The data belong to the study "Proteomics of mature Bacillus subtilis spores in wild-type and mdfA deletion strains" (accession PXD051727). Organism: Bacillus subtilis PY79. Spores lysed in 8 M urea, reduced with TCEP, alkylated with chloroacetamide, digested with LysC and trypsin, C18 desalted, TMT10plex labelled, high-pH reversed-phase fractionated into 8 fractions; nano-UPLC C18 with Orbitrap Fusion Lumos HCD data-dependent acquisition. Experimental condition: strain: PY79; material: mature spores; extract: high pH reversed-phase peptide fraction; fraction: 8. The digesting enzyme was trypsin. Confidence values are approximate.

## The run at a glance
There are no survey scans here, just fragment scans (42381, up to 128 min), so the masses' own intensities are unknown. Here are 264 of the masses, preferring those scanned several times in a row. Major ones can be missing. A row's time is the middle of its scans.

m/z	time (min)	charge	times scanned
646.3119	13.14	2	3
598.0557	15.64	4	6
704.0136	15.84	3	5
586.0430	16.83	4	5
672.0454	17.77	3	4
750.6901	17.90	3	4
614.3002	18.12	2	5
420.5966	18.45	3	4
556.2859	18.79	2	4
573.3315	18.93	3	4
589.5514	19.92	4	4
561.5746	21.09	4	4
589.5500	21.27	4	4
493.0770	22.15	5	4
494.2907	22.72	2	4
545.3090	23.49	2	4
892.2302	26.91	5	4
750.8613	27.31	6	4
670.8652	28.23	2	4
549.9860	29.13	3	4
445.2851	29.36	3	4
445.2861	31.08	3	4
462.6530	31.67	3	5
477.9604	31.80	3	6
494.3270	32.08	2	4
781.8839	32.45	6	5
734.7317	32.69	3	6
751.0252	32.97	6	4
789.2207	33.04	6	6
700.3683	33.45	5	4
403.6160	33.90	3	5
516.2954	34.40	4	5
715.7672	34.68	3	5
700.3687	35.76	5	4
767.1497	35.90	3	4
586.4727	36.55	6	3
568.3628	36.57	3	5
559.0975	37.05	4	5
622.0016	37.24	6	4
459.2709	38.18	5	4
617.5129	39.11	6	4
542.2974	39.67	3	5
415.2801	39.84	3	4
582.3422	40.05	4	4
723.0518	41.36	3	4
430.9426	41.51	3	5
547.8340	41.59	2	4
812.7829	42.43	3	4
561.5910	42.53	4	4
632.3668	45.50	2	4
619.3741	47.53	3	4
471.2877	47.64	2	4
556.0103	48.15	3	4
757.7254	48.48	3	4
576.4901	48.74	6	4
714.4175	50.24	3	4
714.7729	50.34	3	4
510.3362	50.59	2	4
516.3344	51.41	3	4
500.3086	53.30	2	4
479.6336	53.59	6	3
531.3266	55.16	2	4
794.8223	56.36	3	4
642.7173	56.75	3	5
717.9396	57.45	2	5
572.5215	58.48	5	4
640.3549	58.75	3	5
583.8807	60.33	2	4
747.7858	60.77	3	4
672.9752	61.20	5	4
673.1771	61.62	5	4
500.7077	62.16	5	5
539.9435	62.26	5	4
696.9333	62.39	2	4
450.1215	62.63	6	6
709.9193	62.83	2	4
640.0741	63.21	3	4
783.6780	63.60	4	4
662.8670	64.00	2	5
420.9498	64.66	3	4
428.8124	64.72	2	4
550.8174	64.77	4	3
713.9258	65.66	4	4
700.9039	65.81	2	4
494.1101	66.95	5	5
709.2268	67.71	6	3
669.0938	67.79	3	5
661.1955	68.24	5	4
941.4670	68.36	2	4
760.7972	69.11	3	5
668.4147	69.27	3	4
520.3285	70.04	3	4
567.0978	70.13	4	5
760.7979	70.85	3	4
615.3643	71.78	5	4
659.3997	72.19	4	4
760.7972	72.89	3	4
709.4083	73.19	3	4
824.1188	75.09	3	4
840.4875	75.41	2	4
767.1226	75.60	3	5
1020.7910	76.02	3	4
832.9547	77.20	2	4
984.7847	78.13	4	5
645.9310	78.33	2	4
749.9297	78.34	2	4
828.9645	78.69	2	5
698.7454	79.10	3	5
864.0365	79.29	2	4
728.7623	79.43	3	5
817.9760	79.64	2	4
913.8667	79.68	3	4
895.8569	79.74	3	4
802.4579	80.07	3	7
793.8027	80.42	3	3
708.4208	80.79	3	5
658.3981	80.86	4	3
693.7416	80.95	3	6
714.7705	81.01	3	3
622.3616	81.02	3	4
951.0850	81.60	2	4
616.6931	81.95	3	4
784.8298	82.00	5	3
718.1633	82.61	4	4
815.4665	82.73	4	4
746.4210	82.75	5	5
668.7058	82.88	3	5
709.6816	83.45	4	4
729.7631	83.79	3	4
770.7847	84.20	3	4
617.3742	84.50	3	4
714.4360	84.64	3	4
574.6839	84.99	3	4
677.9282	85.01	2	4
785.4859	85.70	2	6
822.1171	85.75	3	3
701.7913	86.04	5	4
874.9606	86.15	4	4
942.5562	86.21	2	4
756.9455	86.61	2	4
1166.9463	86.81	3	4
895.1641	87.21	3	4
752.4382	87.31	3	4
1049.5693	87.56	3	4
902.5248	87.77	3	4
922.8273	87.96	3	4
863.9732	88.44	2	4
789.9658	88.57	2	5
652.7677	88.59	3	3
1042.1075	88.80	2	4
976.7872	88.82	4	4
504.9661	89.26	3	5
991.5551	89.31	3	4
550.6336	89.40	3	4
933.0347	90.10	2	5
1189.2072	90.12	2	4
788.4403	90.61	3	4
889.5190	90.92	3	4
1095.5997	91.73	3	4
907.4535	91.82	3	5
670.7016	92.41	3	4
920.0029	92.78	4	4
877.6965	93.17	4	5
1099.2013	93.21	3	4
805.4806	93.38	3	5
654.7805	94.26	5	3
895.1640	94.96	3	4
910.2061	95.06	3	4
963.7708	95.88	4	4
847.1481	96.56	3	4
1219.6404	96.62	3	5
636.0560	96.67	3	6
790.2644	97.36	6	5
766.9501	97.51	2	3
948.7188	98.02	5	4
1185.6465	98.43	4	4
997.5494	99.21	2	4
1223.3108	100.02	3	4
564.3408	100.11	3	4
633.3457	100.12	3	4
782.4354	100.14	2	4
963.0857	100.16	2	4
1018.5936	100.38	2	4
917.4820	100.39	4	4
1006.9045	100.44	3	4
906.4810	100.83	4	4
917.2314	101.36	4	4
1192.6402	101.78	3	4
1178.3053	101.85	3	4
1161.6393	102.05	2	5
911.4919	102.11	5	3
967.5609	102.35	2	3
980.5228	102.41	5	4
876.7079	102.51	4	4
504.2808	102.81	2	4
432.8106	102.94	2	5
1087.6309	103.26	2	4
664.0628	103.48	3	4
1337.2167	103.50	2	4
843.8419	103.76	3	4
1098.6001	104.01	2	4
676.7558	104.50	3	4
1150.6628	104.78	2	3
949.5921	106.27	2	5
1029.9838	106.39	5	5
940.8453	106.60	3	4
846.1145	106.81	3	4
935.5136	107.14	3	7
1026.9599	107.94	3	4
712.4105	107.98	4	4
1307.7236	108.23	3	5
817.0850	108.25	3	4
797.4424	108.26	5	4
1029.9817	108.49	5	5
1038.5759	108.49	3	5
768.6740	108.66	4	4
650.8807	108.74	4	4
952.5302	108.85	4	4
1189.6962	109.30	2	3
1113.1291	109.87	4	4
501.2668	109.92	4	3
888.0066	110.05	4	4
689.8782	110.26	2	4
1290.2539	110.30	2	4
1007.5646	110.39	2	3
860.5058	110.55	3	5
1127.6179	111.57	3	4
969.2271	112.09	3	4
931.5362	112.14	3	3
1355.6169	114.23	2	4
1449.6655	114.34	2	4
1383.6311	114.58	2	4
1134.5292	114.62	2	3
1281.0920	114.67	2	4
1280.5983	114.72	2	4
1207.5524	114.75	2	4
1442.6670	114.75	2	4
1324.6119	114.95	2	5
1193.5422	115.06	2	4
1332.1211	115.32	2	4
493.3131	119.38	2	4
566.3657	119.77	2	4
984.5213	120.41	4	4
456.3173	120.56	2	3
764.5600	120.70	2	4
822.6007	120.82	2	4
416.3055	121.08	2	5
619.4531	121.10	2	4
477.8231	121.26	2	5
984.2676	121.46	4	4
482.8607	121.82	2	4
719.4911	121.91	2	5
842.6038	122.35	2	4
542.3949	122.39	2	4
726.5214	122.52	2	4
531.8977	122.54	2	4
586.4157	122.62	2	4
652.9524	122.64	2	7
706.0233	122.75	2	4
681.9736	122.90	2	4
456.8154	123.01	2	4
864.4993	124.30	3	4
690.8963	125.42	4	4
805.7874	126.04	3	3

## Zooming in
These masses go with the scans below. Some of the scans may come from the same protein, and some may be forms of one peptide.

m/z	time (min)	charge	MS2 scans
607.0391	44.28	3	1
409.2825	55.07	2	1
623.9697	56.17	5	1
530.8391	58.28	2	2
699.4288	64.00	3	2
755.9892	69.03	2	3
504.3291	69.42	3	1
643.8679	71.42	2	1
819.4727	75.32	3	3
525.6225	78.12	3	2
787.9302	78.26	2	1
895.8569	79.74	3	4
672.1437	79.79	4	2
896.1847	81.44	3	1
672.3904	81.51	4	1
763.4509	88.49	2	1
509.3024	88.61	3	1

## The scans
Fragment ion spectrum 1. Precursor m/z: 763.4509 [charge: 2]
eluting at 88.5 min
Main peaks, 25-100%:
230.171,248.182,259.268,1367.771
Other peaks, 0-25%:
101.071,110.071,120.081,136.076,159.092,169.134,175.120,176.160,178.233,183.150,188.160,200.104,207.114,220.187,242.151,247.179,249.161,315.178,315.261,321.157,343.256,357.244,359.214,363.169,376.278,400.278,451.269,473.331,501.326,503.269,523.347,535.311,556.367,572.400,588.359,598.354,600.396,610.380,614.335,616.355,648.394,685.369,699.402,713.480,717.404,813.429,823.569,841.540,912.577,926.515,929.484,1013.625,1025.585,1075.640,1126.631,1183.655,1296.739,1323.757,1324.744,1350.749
Identified fragments: y1 175.12, y3 451.27, y4 614.34, y5 685.37, y6 813.43, y7 926.52, y8 1025.59, y9 1126.63, y10 1183.66, b1 343.26, b2 400.28, b3 501.33, b4 600.40, b5 713.48, b6 841.54, b7 912.58, b8 1075.64, y2-NH3 321.16, a1 315.26, a3 473.33, a4 572.40, internal-QAY 363.17, imm(Q) 101.07, imm(Y) 136.08, cleaved tag 230.17
Sequence: (+229.16)-LGTVIQAYLYR
Confidence: 99%
Source protein: Proline dehydrogenase 1 (fadM, O32179)

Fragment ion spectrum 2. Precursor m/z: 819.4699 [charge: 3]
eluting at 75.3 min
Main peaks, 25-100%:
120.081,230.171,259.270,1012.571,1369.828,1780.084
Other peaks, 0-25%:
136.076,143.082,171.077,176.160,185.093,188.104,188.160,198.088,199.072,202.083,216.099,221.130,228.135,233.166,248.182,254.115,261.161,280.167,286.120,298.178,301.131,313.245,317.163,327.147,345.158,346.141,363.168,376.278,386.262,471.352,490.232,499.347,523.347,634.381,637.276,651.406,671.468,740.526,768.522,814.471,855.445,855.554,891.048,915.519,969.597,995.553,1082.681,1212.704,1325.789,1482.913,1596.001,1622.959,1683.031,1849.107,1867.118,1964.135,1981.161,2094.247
Identified fragments: y1 376.28, y2 523.35, y3 651.41, y4 814.47, y5 915.52, y6 1012.57, y7 1369.83, y8 1482.91, y9 1596.00, y10 1683.03, y11 1780.08, y12 1867.12, y13 1981.16, y14 2094.25, b2 216.10, b3 363.17, y3-NH3 634.38, y6-NH3 995.55, y12-H2O 1849.11, y13-NH3 1964.14, b2-H2O 198.09, b2-NH3 199.07, b3-H2O 345.16, b3-NH3 346.14, a2 188.10, internal-SP 185.09, internal-NS 202.08, internal-IN 228.14, internal-FI-CO 233.17, internal-FI 261.16, internal-PSL-H2O 280.17, internal-PSL 298.18, internal-LK(+229.16) 471.35, internal-PTYQ 490.23, internal-SLLK(+229.16) 671.47, internal-PSLLK(+229.16) 768.52, imm(F) 120.08, imm(Y) 136.08, cleaved tag 230.17
Sequence: NTFINSPSLLK(+229.16)PTYQFK(+229.16)
Confidence: 99%
Source protein: Methylenetetrahydrofolate--tRNA-(uracil-5-)-methyltransferase TrmFO (trmFO, P39815)

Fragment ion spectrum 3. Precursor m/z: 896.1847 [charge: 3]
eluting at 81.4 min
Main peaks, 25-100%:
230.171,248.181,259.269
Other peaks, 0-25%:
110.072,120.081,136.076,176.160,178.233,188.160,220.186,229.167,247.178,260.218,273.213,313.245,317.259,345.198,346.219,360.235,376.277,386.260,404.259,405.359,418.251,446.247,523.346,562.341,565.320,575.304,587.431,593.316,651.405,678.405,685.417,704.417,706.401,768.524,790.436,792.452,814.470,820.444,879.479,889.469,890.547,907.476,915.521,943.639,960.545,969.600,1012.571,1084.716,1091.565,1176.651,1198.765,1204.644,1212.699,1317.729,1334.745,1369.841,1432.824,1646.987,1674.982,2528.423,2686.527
Against scan 2, this peptide measures about 230.14 Da heavier. The peaks in common include scan 2's y1, y2, y3, y4, y5, y6 and y7. Moved by the same mass: that scan's b2 to 446.25, b3 to 593.32.
Identified fragments: y1 376.28, y2 523.35, y3 651.41, y4 814.47, y5 915.52, y6 1012.57, y7 1369.84, y7++ 685.42, y11++ 890.55, b1 345.20, b2 446.25, b3 593.32, b4 706.40, b5 820.44, b6 907.48, b8 1091.57, b9 1204.64, b10 1317.73, b11 1674.98, b3-H2O 575.30, b6-H2O 889.47, a2 418.25, a3 565.32, a4 678.41, a5 792.45, a6 879.48, a9 1176.65, a11 1646.99, internal-PSLLK(+229.16) 768.52, imm(F) 120.08, imm(Y) 136.08, cleaved tag 230.17
Sequence: (+229.16)-N(+0.98)TFINSPSLLK(+229.16)PTYQFK(+229.16)
Confidence: 99%
Source protein: Methylenetetrahydrofolate--tRNA-(uracil-5-)-methyltransferase TrmFO (trmFO, P39815)

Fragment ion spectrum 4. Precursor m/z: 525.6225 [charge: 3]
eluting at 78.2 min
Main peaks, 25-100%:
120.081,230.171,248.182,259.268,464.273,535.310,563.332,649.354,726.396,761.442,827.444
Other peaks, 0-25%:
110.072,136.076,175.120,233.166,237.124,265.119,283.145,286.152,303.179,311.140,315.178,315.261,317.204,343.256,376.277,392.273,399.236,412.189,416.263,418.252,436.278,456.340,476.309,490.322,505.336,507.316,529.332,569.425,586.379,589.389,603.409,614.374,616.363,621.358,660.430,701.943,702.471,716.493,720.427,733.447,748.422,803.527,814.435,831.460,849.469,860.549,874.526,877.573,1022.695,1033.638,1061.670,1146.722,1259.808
Identified fragments: y1 175.12, y3 303.18, y4 416.26, y5 563.33, y6 726.40, y7 827.44, b1 317.20, b2 464.27, b3 535.31, b4 649.35, b5 748.42, b6 849.47, y3-NH3 286.15, y4-NH3 399.24, b6-H2O 831.46, a2 436.28, a3 507.32, a4 621.36, a5 720.43, internal-TY-CO 237.12, internal-TY 265.12, internal-YF-CO 283.15, internal-YF 311.14, internal-TYF 412.19, imm(F) 120.08, imm(Y) 136.08, cleaved tag 230.17
Sequence: (+229.16)-SFANVTYFIGAR
Confidence: 99%
Source protein: ATP phosphoribosyltransferase regulatory subunit (hisZ, O34459)

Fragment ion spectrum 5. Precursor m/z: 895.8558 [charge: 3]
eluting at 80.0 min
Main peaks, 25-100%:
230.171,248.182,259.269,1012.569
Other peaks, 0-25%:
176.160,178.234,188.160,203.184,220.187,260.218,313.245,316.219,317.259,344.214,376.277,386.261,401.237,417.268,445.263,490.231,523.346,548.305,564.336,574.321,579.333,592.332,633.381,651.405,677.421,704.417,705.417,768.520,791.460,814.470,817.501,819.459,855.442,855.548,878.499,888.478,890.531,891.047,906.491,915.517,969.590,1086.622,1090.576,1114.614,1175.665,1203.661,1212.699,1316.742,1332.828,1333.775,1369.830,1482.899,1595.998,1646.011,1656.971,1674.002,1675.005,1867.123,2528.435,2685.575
Against scan 2, the neutral mass is about 229.16 Da heavier. Recurring here: that scan's y2, y3, y4, y5, y6, y7, y9 and y12. Shifted by that mass: scan 2's b2 to 445.26, b3 to 592.33.
Identified fragments: y1 376.28, y2 523.35, y3 651.41, y4 814.47, y5 915.52, y6 1012.57, y7 1369.83, y9 1596.00, y12 1867.12, b1 344.21, b2 445.26, b3 592.33, b4 705.42, b5 819.46, b6 906.49, b8 1090.58, b9 1203.66, b10 1316.74, b11 1674.00, b3-H2O 574.32, b6-H2O 888.48, b11-NH3 1656.97, a1 316.22, a2 417.27, a3 564.34, a4 677.42, a5 791.46, a6 878.50, a9 1175.67, a11 1646.01, precursor 2685.58, internal-PTYQ 490.23, internal-PSLLK(+229.16) 768.52, cleaved tag 230.17, b11 iso1 1675.01
Sequence: (+229.16)-NTFINSPSLLK(+229.16)PTYQFK(+229.16)
Confidence: 99%
Source protein: Methylenetetrahydrofolate--tRNA-(uracil-5-)-methyltransferase TrmFO (trmFO, P39815)

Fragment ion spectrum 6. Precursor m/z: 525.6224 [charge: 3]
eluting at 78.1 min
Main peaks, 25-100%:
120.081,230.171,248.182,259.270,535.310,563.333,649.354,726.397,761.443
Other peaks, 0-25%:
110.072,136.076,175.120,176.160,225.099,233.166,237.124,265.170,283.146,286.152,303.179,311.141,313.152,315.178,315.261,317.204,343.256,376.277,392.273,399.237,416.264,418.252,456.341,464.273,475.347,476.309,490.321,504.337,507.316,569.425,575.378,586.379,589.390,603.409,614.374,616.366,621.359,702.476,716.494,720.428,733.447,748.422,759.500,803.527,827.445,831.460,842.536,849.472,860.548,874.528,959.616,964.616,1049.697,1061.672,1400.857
Same precursor as scan 4 and at about the same time. Shared peaks include scan 4's b5, b6, y1, y3, y4, y5, y6 and y7.
Identified fragments: y1 175.12, y3 303.18, y4 416.26, y5 563.33, y6 726.40, y7 827.45, b1 317.20, b2 464.27, b3 535.31, b4 649.35, b5 748.42, b6 849.47, y3-NH3 286.15, y4-NH3 399.24, b6-H2O 831.46, a3 507.32, a4 621.36, a5 720.43, imm(F) 120.08, imm(Y) 136.08, cleaved tag 230.17
Sequence: (+229.16)-SFANVTYFIGAR
Confidence: 99%
Source protein: ATP phosphoribosyltransferase regulatory subunit (hisZ, O34459)

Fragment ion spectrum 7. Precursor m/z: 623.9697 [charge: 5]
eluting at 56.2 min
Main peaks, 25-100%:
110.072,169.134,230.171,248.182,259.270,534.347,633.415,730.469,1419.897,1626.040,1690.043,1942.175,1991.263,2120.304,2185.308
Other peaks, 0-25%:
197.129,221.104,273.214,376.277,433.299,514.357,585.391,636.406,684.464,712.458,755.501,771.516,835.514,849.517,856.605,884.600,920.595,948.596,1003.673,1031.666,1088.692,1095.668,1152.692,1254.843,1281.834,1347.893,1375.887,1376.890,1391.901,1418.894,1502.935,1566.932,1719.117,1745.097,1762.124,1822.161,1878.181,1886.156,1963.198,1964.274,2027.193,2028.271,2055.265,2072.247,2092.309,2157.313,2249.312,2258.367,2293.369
Identified fragments: y1 376.28, y2 433.30, y3 534.35, y4 633.42, y5 730.47, b3 835.51, b4 948.60, b5 1095.67, b6 1152.69, b14 2249.31, y5-H2O 712.46, y6-H2O 849.52, b3-CH4SO 771.52, b4-CH4SO 884.60, b5-CH4SO 1031.67, b6-CH4SO 1088.69, b9-CH4SO 1690.04, b11-CH4SO 1886.16, b14-CH4SO 2185.31, imm(H) 110.07, cleaved tag 230.17
Sequence: (+229.16)-K(+229.16)TM(+15.99)LFGPM(+15.99)K(+229.16)PVGLEHPVTGK(+229.16)
Confidence: 99%
Source protein: Methylenetetrahydrofolate--tRNA-(uracil-5-)-methyltransferase TrmFO (trmFO, P39815)

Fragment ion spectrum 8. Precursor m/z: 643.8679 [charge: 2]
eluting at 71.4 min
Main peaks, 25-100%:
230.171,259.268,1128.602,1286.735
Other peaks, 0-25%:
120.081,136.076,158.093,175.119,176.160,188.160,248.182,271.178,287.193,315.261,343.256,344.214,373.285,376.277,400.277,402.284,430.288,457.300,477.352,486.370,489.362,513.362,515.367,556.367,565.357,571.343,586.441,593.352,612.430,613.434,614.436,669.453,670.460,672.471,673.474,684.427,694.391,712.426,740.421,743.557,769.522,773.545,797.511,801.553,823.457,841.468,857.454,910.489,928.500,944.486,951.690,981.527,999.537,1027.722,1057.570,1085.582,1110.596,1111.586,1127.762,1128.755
Identified fragments: y1 175.12, y6 694.39, y7 857.45, y8 944.49, b1 343.26, b2 430.29, b3 593.35, b4 740.42, b5 841.47, b6 928.50, b7 999.54, y1-NH3 158.09, y2-NH3 271.18, b5-H2O 823.46, b6-H2O 910.49, b7-H2O 981.53, a1 315.26, a3 565.36, a4 712.43, precursor 1286.74, imm(F) 120.08, imm(Y) 136.08, cleaved tag 230.17
Sequence: (+229.16)-ISYFTSALR
Confidence: 99%
Source protein: Putative lipid kinase BmrU (bmrU, P39074)

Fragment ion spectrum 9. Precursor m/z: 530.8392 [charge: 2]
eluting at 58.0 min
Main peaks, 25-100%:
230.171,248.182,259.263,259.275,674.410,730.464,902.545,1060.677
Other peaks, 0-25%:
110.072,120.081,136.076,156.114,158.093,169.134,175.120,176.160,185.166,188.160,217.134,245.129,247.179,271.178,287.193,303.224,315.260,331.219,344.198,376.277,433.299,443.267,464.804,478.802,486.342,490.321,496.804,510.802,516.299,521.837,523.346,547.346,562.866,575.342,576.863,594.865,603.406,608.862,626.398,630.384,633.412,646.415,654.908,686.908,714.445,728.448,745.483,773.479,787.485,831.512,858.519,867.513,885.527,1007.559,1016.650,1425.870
Identified fragments: y1 175.12, y4 486.34, y5 633.41, y6 730.46, b1 331.22, b3 575.34, b4 674.41, b5 773.48, y1-NH3 158.09, y2-NH3 271.18, a1 303.22, a3 547.35, a4 646.42, a5 745.48, precursor-H2O++ 521.84, precursor 1060.68, internal-PFV 344.20, internal-PFVV 443.27, imm(F) 120.08, cleaved tag 230.17
Sequence: (+229.16)-TPFVVIR
Confidence: 99%
Source protein: 5'-methylthioadenosine/S-adenosylhomocysteine nucleosidase (mtnN, O32028)

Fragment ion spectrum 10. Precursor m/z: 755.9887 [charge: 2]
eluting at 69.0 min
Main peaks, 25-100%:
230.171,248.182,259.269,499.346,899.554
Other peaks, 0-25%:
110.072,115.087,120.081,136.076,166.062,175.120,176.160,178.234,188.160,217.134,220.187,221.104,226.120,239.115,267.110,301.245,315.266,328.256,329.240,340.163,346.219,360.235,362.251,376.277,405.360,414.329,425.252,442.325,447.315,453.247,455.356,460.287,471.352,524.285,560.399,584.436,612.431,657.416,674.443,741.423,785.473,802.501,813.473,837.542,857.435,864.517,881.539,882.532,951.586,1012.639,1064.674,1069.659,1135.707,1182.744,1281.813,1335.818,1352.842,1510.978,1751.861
Identified fragments: y1 376.28, y2 447.32, y3 560.40, y4 674.44, y5 802.50, y6 899.55, y7 1012.64, y8 1069.66, y9 1182.74, b1 329.24, b2 442.33, b3 499.35, b4 612.43, b6 837.54, b7 951.59, b8 1064.67, b9 1135.71, y4-NH3 657.42, y5-NH3 785.47, y6-NH3 882.53, a1 301.25, a2 414.33, a3 471.35, a4 584.44, precursor 1510.98, internal-PQ 226.12, internal-PQN 340.16, internal-IPQN 453.25, internal-PQNLA 524.29, cleaved tag 230.17
Sequence: (+229.16)-VLGIPQNLAK(+229.16)
Confidence: 99%
Source protein: Putative lipid kinase BmrU (bmrU, P39074)

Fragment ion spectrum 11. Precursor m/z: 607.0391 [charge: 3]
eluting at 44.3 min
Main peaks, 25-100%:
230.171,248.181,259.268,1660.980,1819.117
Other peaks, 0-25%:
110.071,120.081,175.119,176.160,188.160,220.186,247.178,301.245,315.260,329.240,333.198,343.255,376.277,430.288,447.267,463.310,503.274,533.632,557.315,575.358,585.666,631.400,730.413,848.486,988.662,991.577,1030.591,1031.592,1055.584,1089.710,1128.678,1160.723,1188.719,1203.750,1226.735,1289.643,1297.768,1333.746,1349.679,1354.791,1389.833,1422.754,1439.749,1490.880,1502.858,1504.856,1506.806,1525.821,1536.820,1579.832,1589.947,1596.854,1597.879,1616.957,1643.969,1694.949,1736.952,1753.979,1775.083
Identified fragments: y1 376.28, y2 463.31, y4 631.40, y5 988.66, y6 1089.71, y7 1203.75, y8 1389.83, y9 1490.88, b1 329.24, b2 430.29, b4 730.41, b6 1188.72, a1 301.25, a6 1160.72, precursor 1819.12, cleaved tag 230.17
Sequence: (+229.16)-VTWNTK(+229.16)PASK(+229.16)
Confidence: 90%
Source protein: tRNA nuclease WapA (wapA, Q07833)

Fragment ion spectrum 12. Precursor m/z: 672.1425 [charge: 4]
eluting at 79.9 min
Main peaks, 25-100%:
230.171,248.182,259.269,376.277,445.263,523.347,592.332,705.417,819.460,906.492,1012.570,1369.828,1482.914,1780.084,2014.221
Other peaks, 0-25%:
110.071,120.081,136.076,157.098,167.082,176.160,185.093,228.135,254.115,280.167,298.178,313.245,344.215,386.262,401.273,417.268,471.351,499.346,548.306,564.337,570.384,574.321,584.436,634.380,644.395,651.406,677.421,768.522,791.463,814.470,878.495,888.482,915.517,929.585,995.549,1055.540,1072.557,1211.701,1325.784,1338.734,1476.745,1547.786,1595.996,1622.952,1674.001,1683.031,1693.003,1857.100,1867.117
The same neutral mass as scan 5, at another charge and at about the same time. The peaks in common include that scan's y2, y3, y4, y5, y6, y7, y9 and y12.
Identified fragments: y1 376.28, y2 523.35, y3 651.41, y4 814.47, y5 915.52, y6 1012.57, y7 1369.83, y8 1482.91, y9 1596.00, y10 1683.03, y11 1780.08, y12 1867.12, b1 344.22, b2 445.26, b3 592.33, b4 705.42, b5 819.46, b6 906.49, b11 1674.00, y3-NH3 634.38, y6-NH3 995.55, b3-H2O 574.32, b6-H2O 888.48, b8-H2O 1072.56, a2 417.27, a3 564.34, a4 677.42, a5 791.46, a6 878.50, internal-SP-CO 157.10, internal-SP-H2O 167.08, internal-SP 185.09, internal-IN 228.14, internal-PSL-H2O 280.17, internal-PSL 298.18, internal-LK(+229.16) 471.35, internal-LLK(+229.16) 584.44, internal-PSLLK(+229.16) 768.52, imm(F) 120.08, imm(Y) 136.08, cleaved tag 230.17
Sequence: (+229.16)-NTFINSPSLLK(+229.16)PTYQFK(+229.16)
Confidence: 99%
Source protein: Methylenetetrahydrofolate--tRNA-(uracil-5-)-methyltransferase TrmFO (trmFO, P39815)

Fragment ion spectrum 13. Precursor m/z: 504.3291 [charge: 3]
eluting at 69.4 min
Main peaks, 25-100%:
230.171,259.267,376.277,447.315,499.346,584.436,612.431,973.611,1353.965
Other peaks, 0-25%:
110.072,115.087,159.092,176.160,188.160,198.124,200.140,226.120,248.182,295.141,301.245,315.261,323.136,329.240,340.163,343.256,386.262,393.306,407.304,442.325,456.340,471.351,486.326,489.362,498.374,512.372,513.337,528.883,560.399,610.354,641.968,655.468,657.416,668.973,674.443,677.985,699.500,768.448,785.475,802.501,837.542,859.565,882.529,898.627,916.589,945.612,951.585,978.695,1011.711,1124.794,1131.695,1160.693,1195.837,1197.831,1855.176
Same neutral mass as scan 10, at another charge and at about the same time. The peaks in common include scan 10's b4, b6, b7, y1, y2, y3, y4 and y5.
Identified fragments: y1 376.28, y2 447.32, y3 560.40, y4 674.44, y5 802.50, b1 329.24, b2 442.33, b3 499.35, b4 612.43, b6 837.54, b7 951.59, y4-NH3 657.42, y5-NH3 785.48, y6-NH3 882.53, a1 301.25, a3 471.35, a4 584.44, internal-PQN 340.16, cleaved tag 230.17
Sequence: (+229.16)-VLGIPQNLAK(+229.16)
Confidence: 99%
Source protein: Putative lipid kinase BmrU (bmrU, P39074)

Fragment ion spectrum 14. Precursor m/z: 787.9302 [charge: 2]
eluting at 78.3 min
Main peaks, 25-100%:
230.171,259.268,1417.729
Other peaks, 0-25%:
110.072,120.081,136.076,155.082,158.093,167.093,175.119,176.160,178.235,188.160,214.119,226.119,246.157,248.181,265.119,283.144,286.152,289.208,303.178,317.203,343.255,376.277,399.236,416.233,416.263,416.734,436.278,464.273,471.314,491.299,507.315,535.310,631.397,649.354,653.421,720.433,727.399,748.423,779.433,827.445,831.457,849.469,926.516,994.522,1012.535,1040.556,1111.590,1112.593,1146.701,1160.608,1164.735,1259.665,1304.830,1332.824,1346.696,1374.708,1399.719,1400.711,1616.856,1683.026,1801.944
Same neutral mass as scan 4, at another charge and at about the same time. Recurring here: that scan's b3, b4, b5, b6, y1, y3, y4 and y7.
Identified fragments: y1 175.12, y2 246.16, y3 303.18, y4 416.26, y7 827.45, y8 926.52, y9 1040.56, y10 1111.59, b1 317.20, b2 464.27, b3 535.31, b4 649.35, b5 748.42, b6 849.47, b7 1012.54, y1-NH3 158.09, y3-NH3 286.15, y4-NH3 399.24, b6-H2O 831.46, b7-H2O 994.52, a1 289.21, a2 436.28, a3 507.32, imm(F) 120.08, imm(Y) 136.08, cleaved tag 230.17, y10 iso1 1112.59
Sequence: (+229.16)-SFANVTYFIGAR
Confidence: 99%
Source protein: ATP phosphoribosyltransferase regulatory subunit (hisZ, O34459)

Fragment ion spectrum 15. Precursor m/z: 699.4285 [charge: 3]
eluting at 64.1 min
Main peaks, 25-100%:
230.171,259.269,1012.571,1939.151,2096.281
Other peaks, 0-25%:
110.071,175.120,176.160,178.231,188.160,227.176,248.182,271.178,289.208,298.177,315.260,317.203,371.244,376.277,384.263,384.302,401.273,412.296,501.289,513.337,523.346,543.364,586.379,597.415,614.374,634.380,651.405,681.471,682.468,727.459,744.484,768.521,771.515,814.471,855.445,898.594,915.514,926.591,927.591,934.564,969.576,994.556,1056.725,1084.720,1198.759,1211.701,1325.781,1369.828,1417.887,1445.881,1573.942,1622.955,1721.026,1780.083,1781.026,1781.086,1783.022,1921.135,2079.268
Against scan 2, this peptide measures about 360.12 Da lighter. The peaks in common include that scan's y1, y2, y3, y4, y5, y6, y7 and y11.
Identified fragments: y1 376.28, y2 523.35, y3 651.41, y4 814.47, y5 915.51, y6 1012.57, y7 1369.83, y11 1780.08, b1 317.20, b3 501.29, b4 614.37, b5 727.46, b6 1084.72, b9 1445.88, b10 1573.94, y3-NH3 634.38, y6-H2O 994.56, a1 289.21, a4 586.38, a6 1056.73, a9 1417.89, precursor 2096.28, internal-PSL 298.18, internal-PSLLK(+229.16) 768.52, cleaved tag 230.17, y11 iso1 1781.09
Sequence: (+229.16)-SPSLLK(+229.16)PTYQFK(+229.16)
Confidence: 99%
Source protein: Methylenetetrahydrofolate--tRNA-(uracil-5-)-methyltransferase TrmFO (trmFO, P39815)

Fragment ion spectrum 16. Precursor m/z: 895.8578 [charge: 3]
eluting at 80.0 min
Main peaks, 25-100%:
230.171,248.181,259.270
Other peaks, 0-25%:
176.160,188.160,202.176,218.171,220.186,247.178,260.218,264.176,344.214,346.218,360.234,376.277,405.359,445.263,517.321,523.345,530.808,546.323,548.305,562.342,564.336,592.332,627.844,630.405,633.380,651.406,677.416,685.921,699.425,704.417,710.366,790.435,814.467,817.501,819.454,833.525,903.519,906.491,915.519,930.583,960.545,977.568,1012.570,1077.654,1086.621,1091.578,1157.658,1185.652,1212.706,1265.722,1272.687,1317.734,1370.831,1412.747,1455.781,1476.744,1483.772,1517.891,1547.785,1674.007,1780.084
Same precursor as scan 5 and at about the same time. Shared peaks include scan 5's b6, b11, y1, y2, y3, y4, y5 and y6.
Identified fragments: y1 376.28, y2 523.35, y3 651.41, y4 814.47, y5 915.52, y6 1012.57, y11 1780.08, b1 344.21, b2 445.26, b3 592.33, b5 819.45, b6 906.49, b11 1674.01, b9-H2O 1185.65, a3 564.34, cleaved tag 230.17
Sequence: (+229.16)-NTFINSPSLLK(+229.16)PTYQFK(+229.16)
Confidence: 99%
Source protein: Methylenetetrahydrofolate--tRNA-(uracil-5-)-methyltransferase TrmFO (trmFO, P39815)

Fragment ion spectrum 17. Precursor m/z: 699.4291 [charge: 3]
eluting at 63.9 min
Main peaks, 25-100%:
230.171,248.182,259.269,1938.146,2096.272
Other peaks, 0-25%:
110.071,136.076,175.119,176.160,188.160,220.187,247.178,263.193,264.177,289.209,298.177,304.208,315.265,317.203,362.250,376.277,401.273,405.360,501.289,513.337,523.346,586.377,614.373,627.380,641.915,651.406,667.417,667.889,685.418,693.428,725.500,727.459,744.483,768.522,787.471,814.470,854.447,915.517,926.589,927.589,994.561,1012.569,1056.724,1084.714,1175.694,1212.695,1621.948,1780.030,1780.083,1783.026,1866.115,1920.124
The same precursor as scan 15 and at about the same time. Shared peaks include that scan's b6, y1, y2, y3, y4, y5, y6 and y11.
Identified fragments: y1 376.28, y2 523.35, y3 651.41, y4 814.47, y5 915.52, y6 1012.57, y7++ 685.42, y11 1780.08, b1 317.20, b3 501.29, b4 614.37, b5 727.46, b6 1084.71, b8++ 641.92, b10++ 787.47, y6-H2O 994.56, a1 289.21, a4 586.38, a6 1056.72, precursor-H2O+++ 693.43, precursor 2096.27, internal-PSL 298.18, internal-PSLLK(+229.16) 768.52, imm(Y) 136.08, cleaved tag 230.17
Sequence: (+229.16)-SPSLLK(+229.16)PTYQFK(+229.16)
Confidence: 99%
Source protein: Methylenetetrahydrofolate--tRNA-(uracil-5-)-methyltransferase TrmFO (trmFO, P39815)

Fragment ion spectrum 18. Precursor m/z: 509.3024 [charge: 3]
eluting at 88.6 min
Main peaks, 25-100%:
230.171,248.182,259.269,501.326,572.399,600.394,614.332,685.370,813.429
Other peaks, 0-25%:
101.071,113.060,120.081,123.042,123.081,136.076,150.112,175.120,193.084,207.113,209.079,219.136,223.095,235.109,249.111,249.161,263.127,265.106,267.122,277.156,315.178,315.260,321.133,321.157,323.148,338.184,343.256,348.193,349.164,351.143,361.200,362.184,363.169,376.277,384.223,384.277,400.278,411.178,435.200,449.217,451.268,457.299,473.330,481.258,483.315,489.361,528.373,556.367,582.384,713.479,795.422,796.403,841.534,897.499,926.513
Same neutral mass as scan 1, at another charge and at about the same time. Recurring here: scan 1's b5, b6, y1, y3, y4, y5, y6 and y7.
Identified fragments: y1 175.12, y2 338.18, y3 451.27, y4 614.33, y5 685.37, y6 813.43, y7 926.51, b1 343.26, b2 400.28, b3 501.33, b4 600.39, b5 713.48, b6 841.53, y2-NH3 321.16, y6-NH3 796.40, b3-H2O 483.32, b4-H2O 582.38, a1 315.26, a3 473.33, a4 572.40, internal-AY-CO 207.11, internal-AY 235.11, internal-YL-CO 249.16, internal-YL 277.16, internal-AYL 348.19, internal-QAY 363.17, imm(Q) 101.07, imm(Y) 136.08, cleaved tag 230.17
Sequence: (+229.16)-LGTVIQAYLYR
Confidence: 99%
Source protein: Proline dehydrogenase 1 (fadM, O32179)

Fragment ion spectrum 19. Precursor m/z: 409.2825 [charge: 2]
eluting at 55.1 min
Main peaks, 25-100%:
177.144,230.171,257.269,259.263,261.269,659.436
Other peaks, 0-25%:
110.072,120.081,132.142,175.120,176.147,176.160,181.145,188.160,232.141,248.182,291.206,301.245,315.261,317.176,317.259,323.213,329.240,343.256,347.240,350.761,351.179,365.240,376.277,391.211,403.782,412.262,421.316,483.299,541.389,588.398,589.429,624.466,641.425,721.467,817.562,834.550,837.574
Identified fragments: none made
Sequence: no confident match

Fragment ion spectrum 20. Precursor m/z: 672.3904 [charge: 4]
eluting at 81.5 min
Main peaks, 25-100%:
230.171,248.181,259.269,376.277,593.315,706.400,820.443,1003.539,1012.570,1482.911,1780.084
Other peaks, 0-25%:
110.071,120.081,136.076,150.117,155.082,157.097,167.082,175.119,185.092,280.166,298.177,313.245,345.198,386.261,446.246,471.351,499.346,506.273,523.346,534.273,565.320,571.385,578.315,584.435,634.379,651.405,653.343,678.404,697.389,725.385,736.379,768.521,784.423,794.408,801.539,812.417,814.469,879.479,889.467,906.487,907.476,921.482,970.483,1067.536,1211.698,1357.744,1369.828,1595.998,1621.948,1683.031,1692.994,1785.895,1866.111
The same neutral mass as scan 3, in a different charge state and at about the same time. Recurring here: scan 3's b5, b6, y1, y2, y3, y4, y6 and y7.
Identified fragments: y1 376.28, y2 523.35, y3 651.41, y4 814.47, y6 1012.57, y7 1369.83, y8 1482.91, y9 1596.00, y10 1683.03, y11 1780.08, b1 345.20, b2 446.25, b3 593.32, b4 706.40, b5 820.44, b6 907.48, y3-NH3 634.38, b6-H2O 889.47, a3 565.32, a4 678.40, a6 879.48, internal-SP-CO 157.10, internal-SP-H2O 167.08, internal-SP 185.09, internal-PSL-H2O 280.17, internal-PSL 298.18, internal-LK(+229.16) 471.35, internal-LLK(+229.16) 584.44, internal-PSLLK(+229.16) 768.52, imm(F) 120.08, imm(Y) 136.08, cleaved tag 230.17
Sequence: (+229.16)-N(+0.98)TFINSPSLLK(+229.16)PTYQFK(+229.16)
Confidence: 99%
Source protein: Methylenetetrahydrofolate--tRNA-(uracil-5-)-methyltransferase TrmFO (trmFO, P39815)

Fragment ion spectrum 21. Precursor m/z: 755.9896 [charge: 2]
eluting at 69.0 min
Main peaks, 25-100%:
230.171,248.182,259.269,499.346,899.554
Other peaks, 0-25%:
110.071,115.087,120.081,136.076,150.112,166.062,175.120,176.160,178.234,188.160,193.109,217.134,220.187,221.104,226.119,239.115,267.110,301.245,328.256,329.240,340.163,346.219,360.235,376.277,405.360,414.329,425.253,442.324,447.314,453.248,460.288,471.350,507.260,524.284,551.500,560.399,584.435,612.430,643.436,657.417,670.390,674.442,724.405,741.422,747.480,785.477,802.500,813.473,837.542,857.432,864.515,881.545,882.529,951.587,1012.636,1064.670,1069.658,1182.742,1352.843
The same neutral mass as scan 13, in a different charge state and at about the same time. Recurring here: scan 13's b4, b6, b7, y1, y2, y3, y4 and y5.
Identified fragments: y1 376.28, y2 447.31, y3 560.40, y4 674.44, y5 802.50, y6 899.55, y7 1012.64, y8 1069.66, y9 1182.74, b1 329.24, b2 442.32, b3 499.35, b4 612.43, b6 837.54, b7 951.59, b8 1064.67, y4-NH3 657.42, y5-NH3 785.48, y6-NH3 882.53, a1 301.25, a2 414.33, a3 471.35, a4 584.44, precursor-NH3++ 747.48, internal-PQ 226.12, internal-PQN 340.16, internal-IPQN 453.25, internal-PQNLA 524.28, cleaved tag 230.17
Sequence: (+229.16)-VLGIPQNLAK(+229.16)
Confidence: 99%
Source protein: Putative lipid kinase BmrU (bmrU, P39074)

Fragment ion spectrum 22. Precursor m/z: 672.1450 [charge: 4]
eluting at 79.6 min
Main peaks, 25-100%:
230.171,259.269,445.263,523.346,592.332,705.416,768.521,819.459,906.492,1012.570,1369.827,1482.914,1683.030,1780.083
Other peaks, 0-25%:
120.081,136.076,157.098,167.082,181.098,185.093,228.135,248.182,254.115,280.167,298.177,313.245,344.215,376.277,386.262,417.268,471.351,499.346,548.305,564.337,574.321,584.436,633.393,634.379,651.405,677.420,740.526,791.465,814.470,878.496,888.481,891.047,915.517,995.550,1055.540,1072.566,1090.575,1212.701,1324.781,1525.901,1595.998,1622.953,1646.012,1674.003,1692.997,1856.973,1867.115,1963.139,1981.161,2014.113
Same neutral mass as scan 16, in a different charge state and at about the same time. Recurring here: scan 16's b11, y1, y2, y3, y4, y5, y6 and y11.
Identified fragments: y1 376.28, y2 523.35, y3 651.41, y4 814.47, y5 915.52, y6 1012.57, y7 1369.83, y8 1482.91, y9 1596.00, y10 1683.03, y11 1780.08, y12 1867.12, y13 1981.16, b1 344.22, b2 445.26, b3 592.33, b4 705.42, b5 819.46, b6 906.49, b8 1090.58, b11 1674.00, y3-H2O 633.39, y3-NH3 634.38, y6-NH3 995.55, y13-H2O 1963.14, b3-H2O 574.32, b6-H2O 888.48, b8-H2O 1072.57, a2 417.27, a3 564.34, a4 677.42, a5 791.47, a6 878.50, a11 1646.01, internal-SP-CO 157.10, internal-SP-H2O 167.08, internal-SP 185.09, internal-IN 228.14, internal-PSL-H2O 280.17, internal-PSL 298.18, internal-LK(+229.16) 471.35, internal-LLK(+229.16) 584.44, internal-PSLLK(+229.16) 768.52, imm(F) 120.08, imm(Y) 136.08, cleaved tag 230.17
Sequence: (+229.16)-NTFINSPSLLK(+229.16)PTYQFK(+229.16)
Confidence: 99%
Source protein: Methylenetetrahydrofolate--tRNA-(uracil-5-)-methyltransferase TrmFO (trmFO, P39815)

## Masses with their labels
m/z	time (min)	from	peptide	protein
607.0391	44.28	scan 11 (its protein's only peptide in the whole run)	(+229.16)-VTWNTK(+229.16)PASK(+229.16)	wapA (rests on one peptide)
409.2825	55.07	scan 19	not assigned	-
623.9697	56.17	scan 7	(+229.16)-K(+229.16)TM(+15.99)LFGPM(+15.99)K(+229.16)PVGLEHPVTGK(+229.16)	trmFO
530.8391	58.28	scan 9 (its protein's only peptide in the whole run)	(+229.16)-TPFVVIR	mtnN (rests on one peptide)
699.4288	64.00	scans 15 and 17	(+229.16)-SPSLLK(+229.16)PTYQFK(+229.16)	trmFO
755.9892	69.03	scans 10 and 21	(+229.16)-VLGIPQNLAK(+229.16)	bmrU
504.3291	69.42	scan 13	(+229.16)-VLGIPQNLAK(+229.16)	bmrU
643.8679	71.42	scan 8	(+229.16)-ISYFTSALR	bmrU
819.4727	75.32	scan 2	NTFINSPSLLK(+229.16)PTYQFK(+229.16)	trmFO
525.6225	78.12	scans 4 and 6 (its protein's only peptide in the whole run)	(+229.16)-SFANVTYFIGAR	hisZ (rests on one peptide)
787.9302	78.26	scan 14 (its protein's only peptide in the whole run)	(+229.16)-SFANVTYFIGAR	hisZ (rests on one peptide)
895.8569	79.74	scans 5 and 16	(+229.16)-NTFINSPSLLK(+229.16)PTYQFK(+229.16)	trmFO
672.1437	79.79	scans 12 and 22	(+229.16)-NTFINSPSLLK(+229.16)PTYQFK(+229.16)	trmFO
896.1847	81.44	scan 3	(+229.16)-N(+0.98)TFINSPSLLK(+229.16)PTYQFK(+229.16)	trmFO
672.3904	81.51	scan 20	(+229.16)-N(+0.98)TFINSPSLLK(+229.16)PTYQFK(+229.16)	trmFO
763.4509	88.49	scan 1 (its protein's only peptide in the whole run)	(+229.16)-LGTVIQAYLYR	fadM (rests on one peptide)
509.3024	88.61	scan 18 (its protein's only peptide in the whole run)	(+229.16)-LGTVIQAYLYR	fadM (rests on one peptide)

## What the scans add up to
- Scans 2, 3, 5, 7, 12, 15, 16, 17, 20 and 22: 3 peptides of Methylenetetrahydrofolate--tRNA-(uracil-5-)-methyltransferase TrmFO (trmFO, P39815). These scans cover residues 238-257 and 313-329 of its 435 residues.
- Scans 8, 10, 13 and 21: 2 peptides of Putative lipid kinase BmrU (bmrU, P39074). These scans cover residues 101-110 and 160-168 of its 297 residues.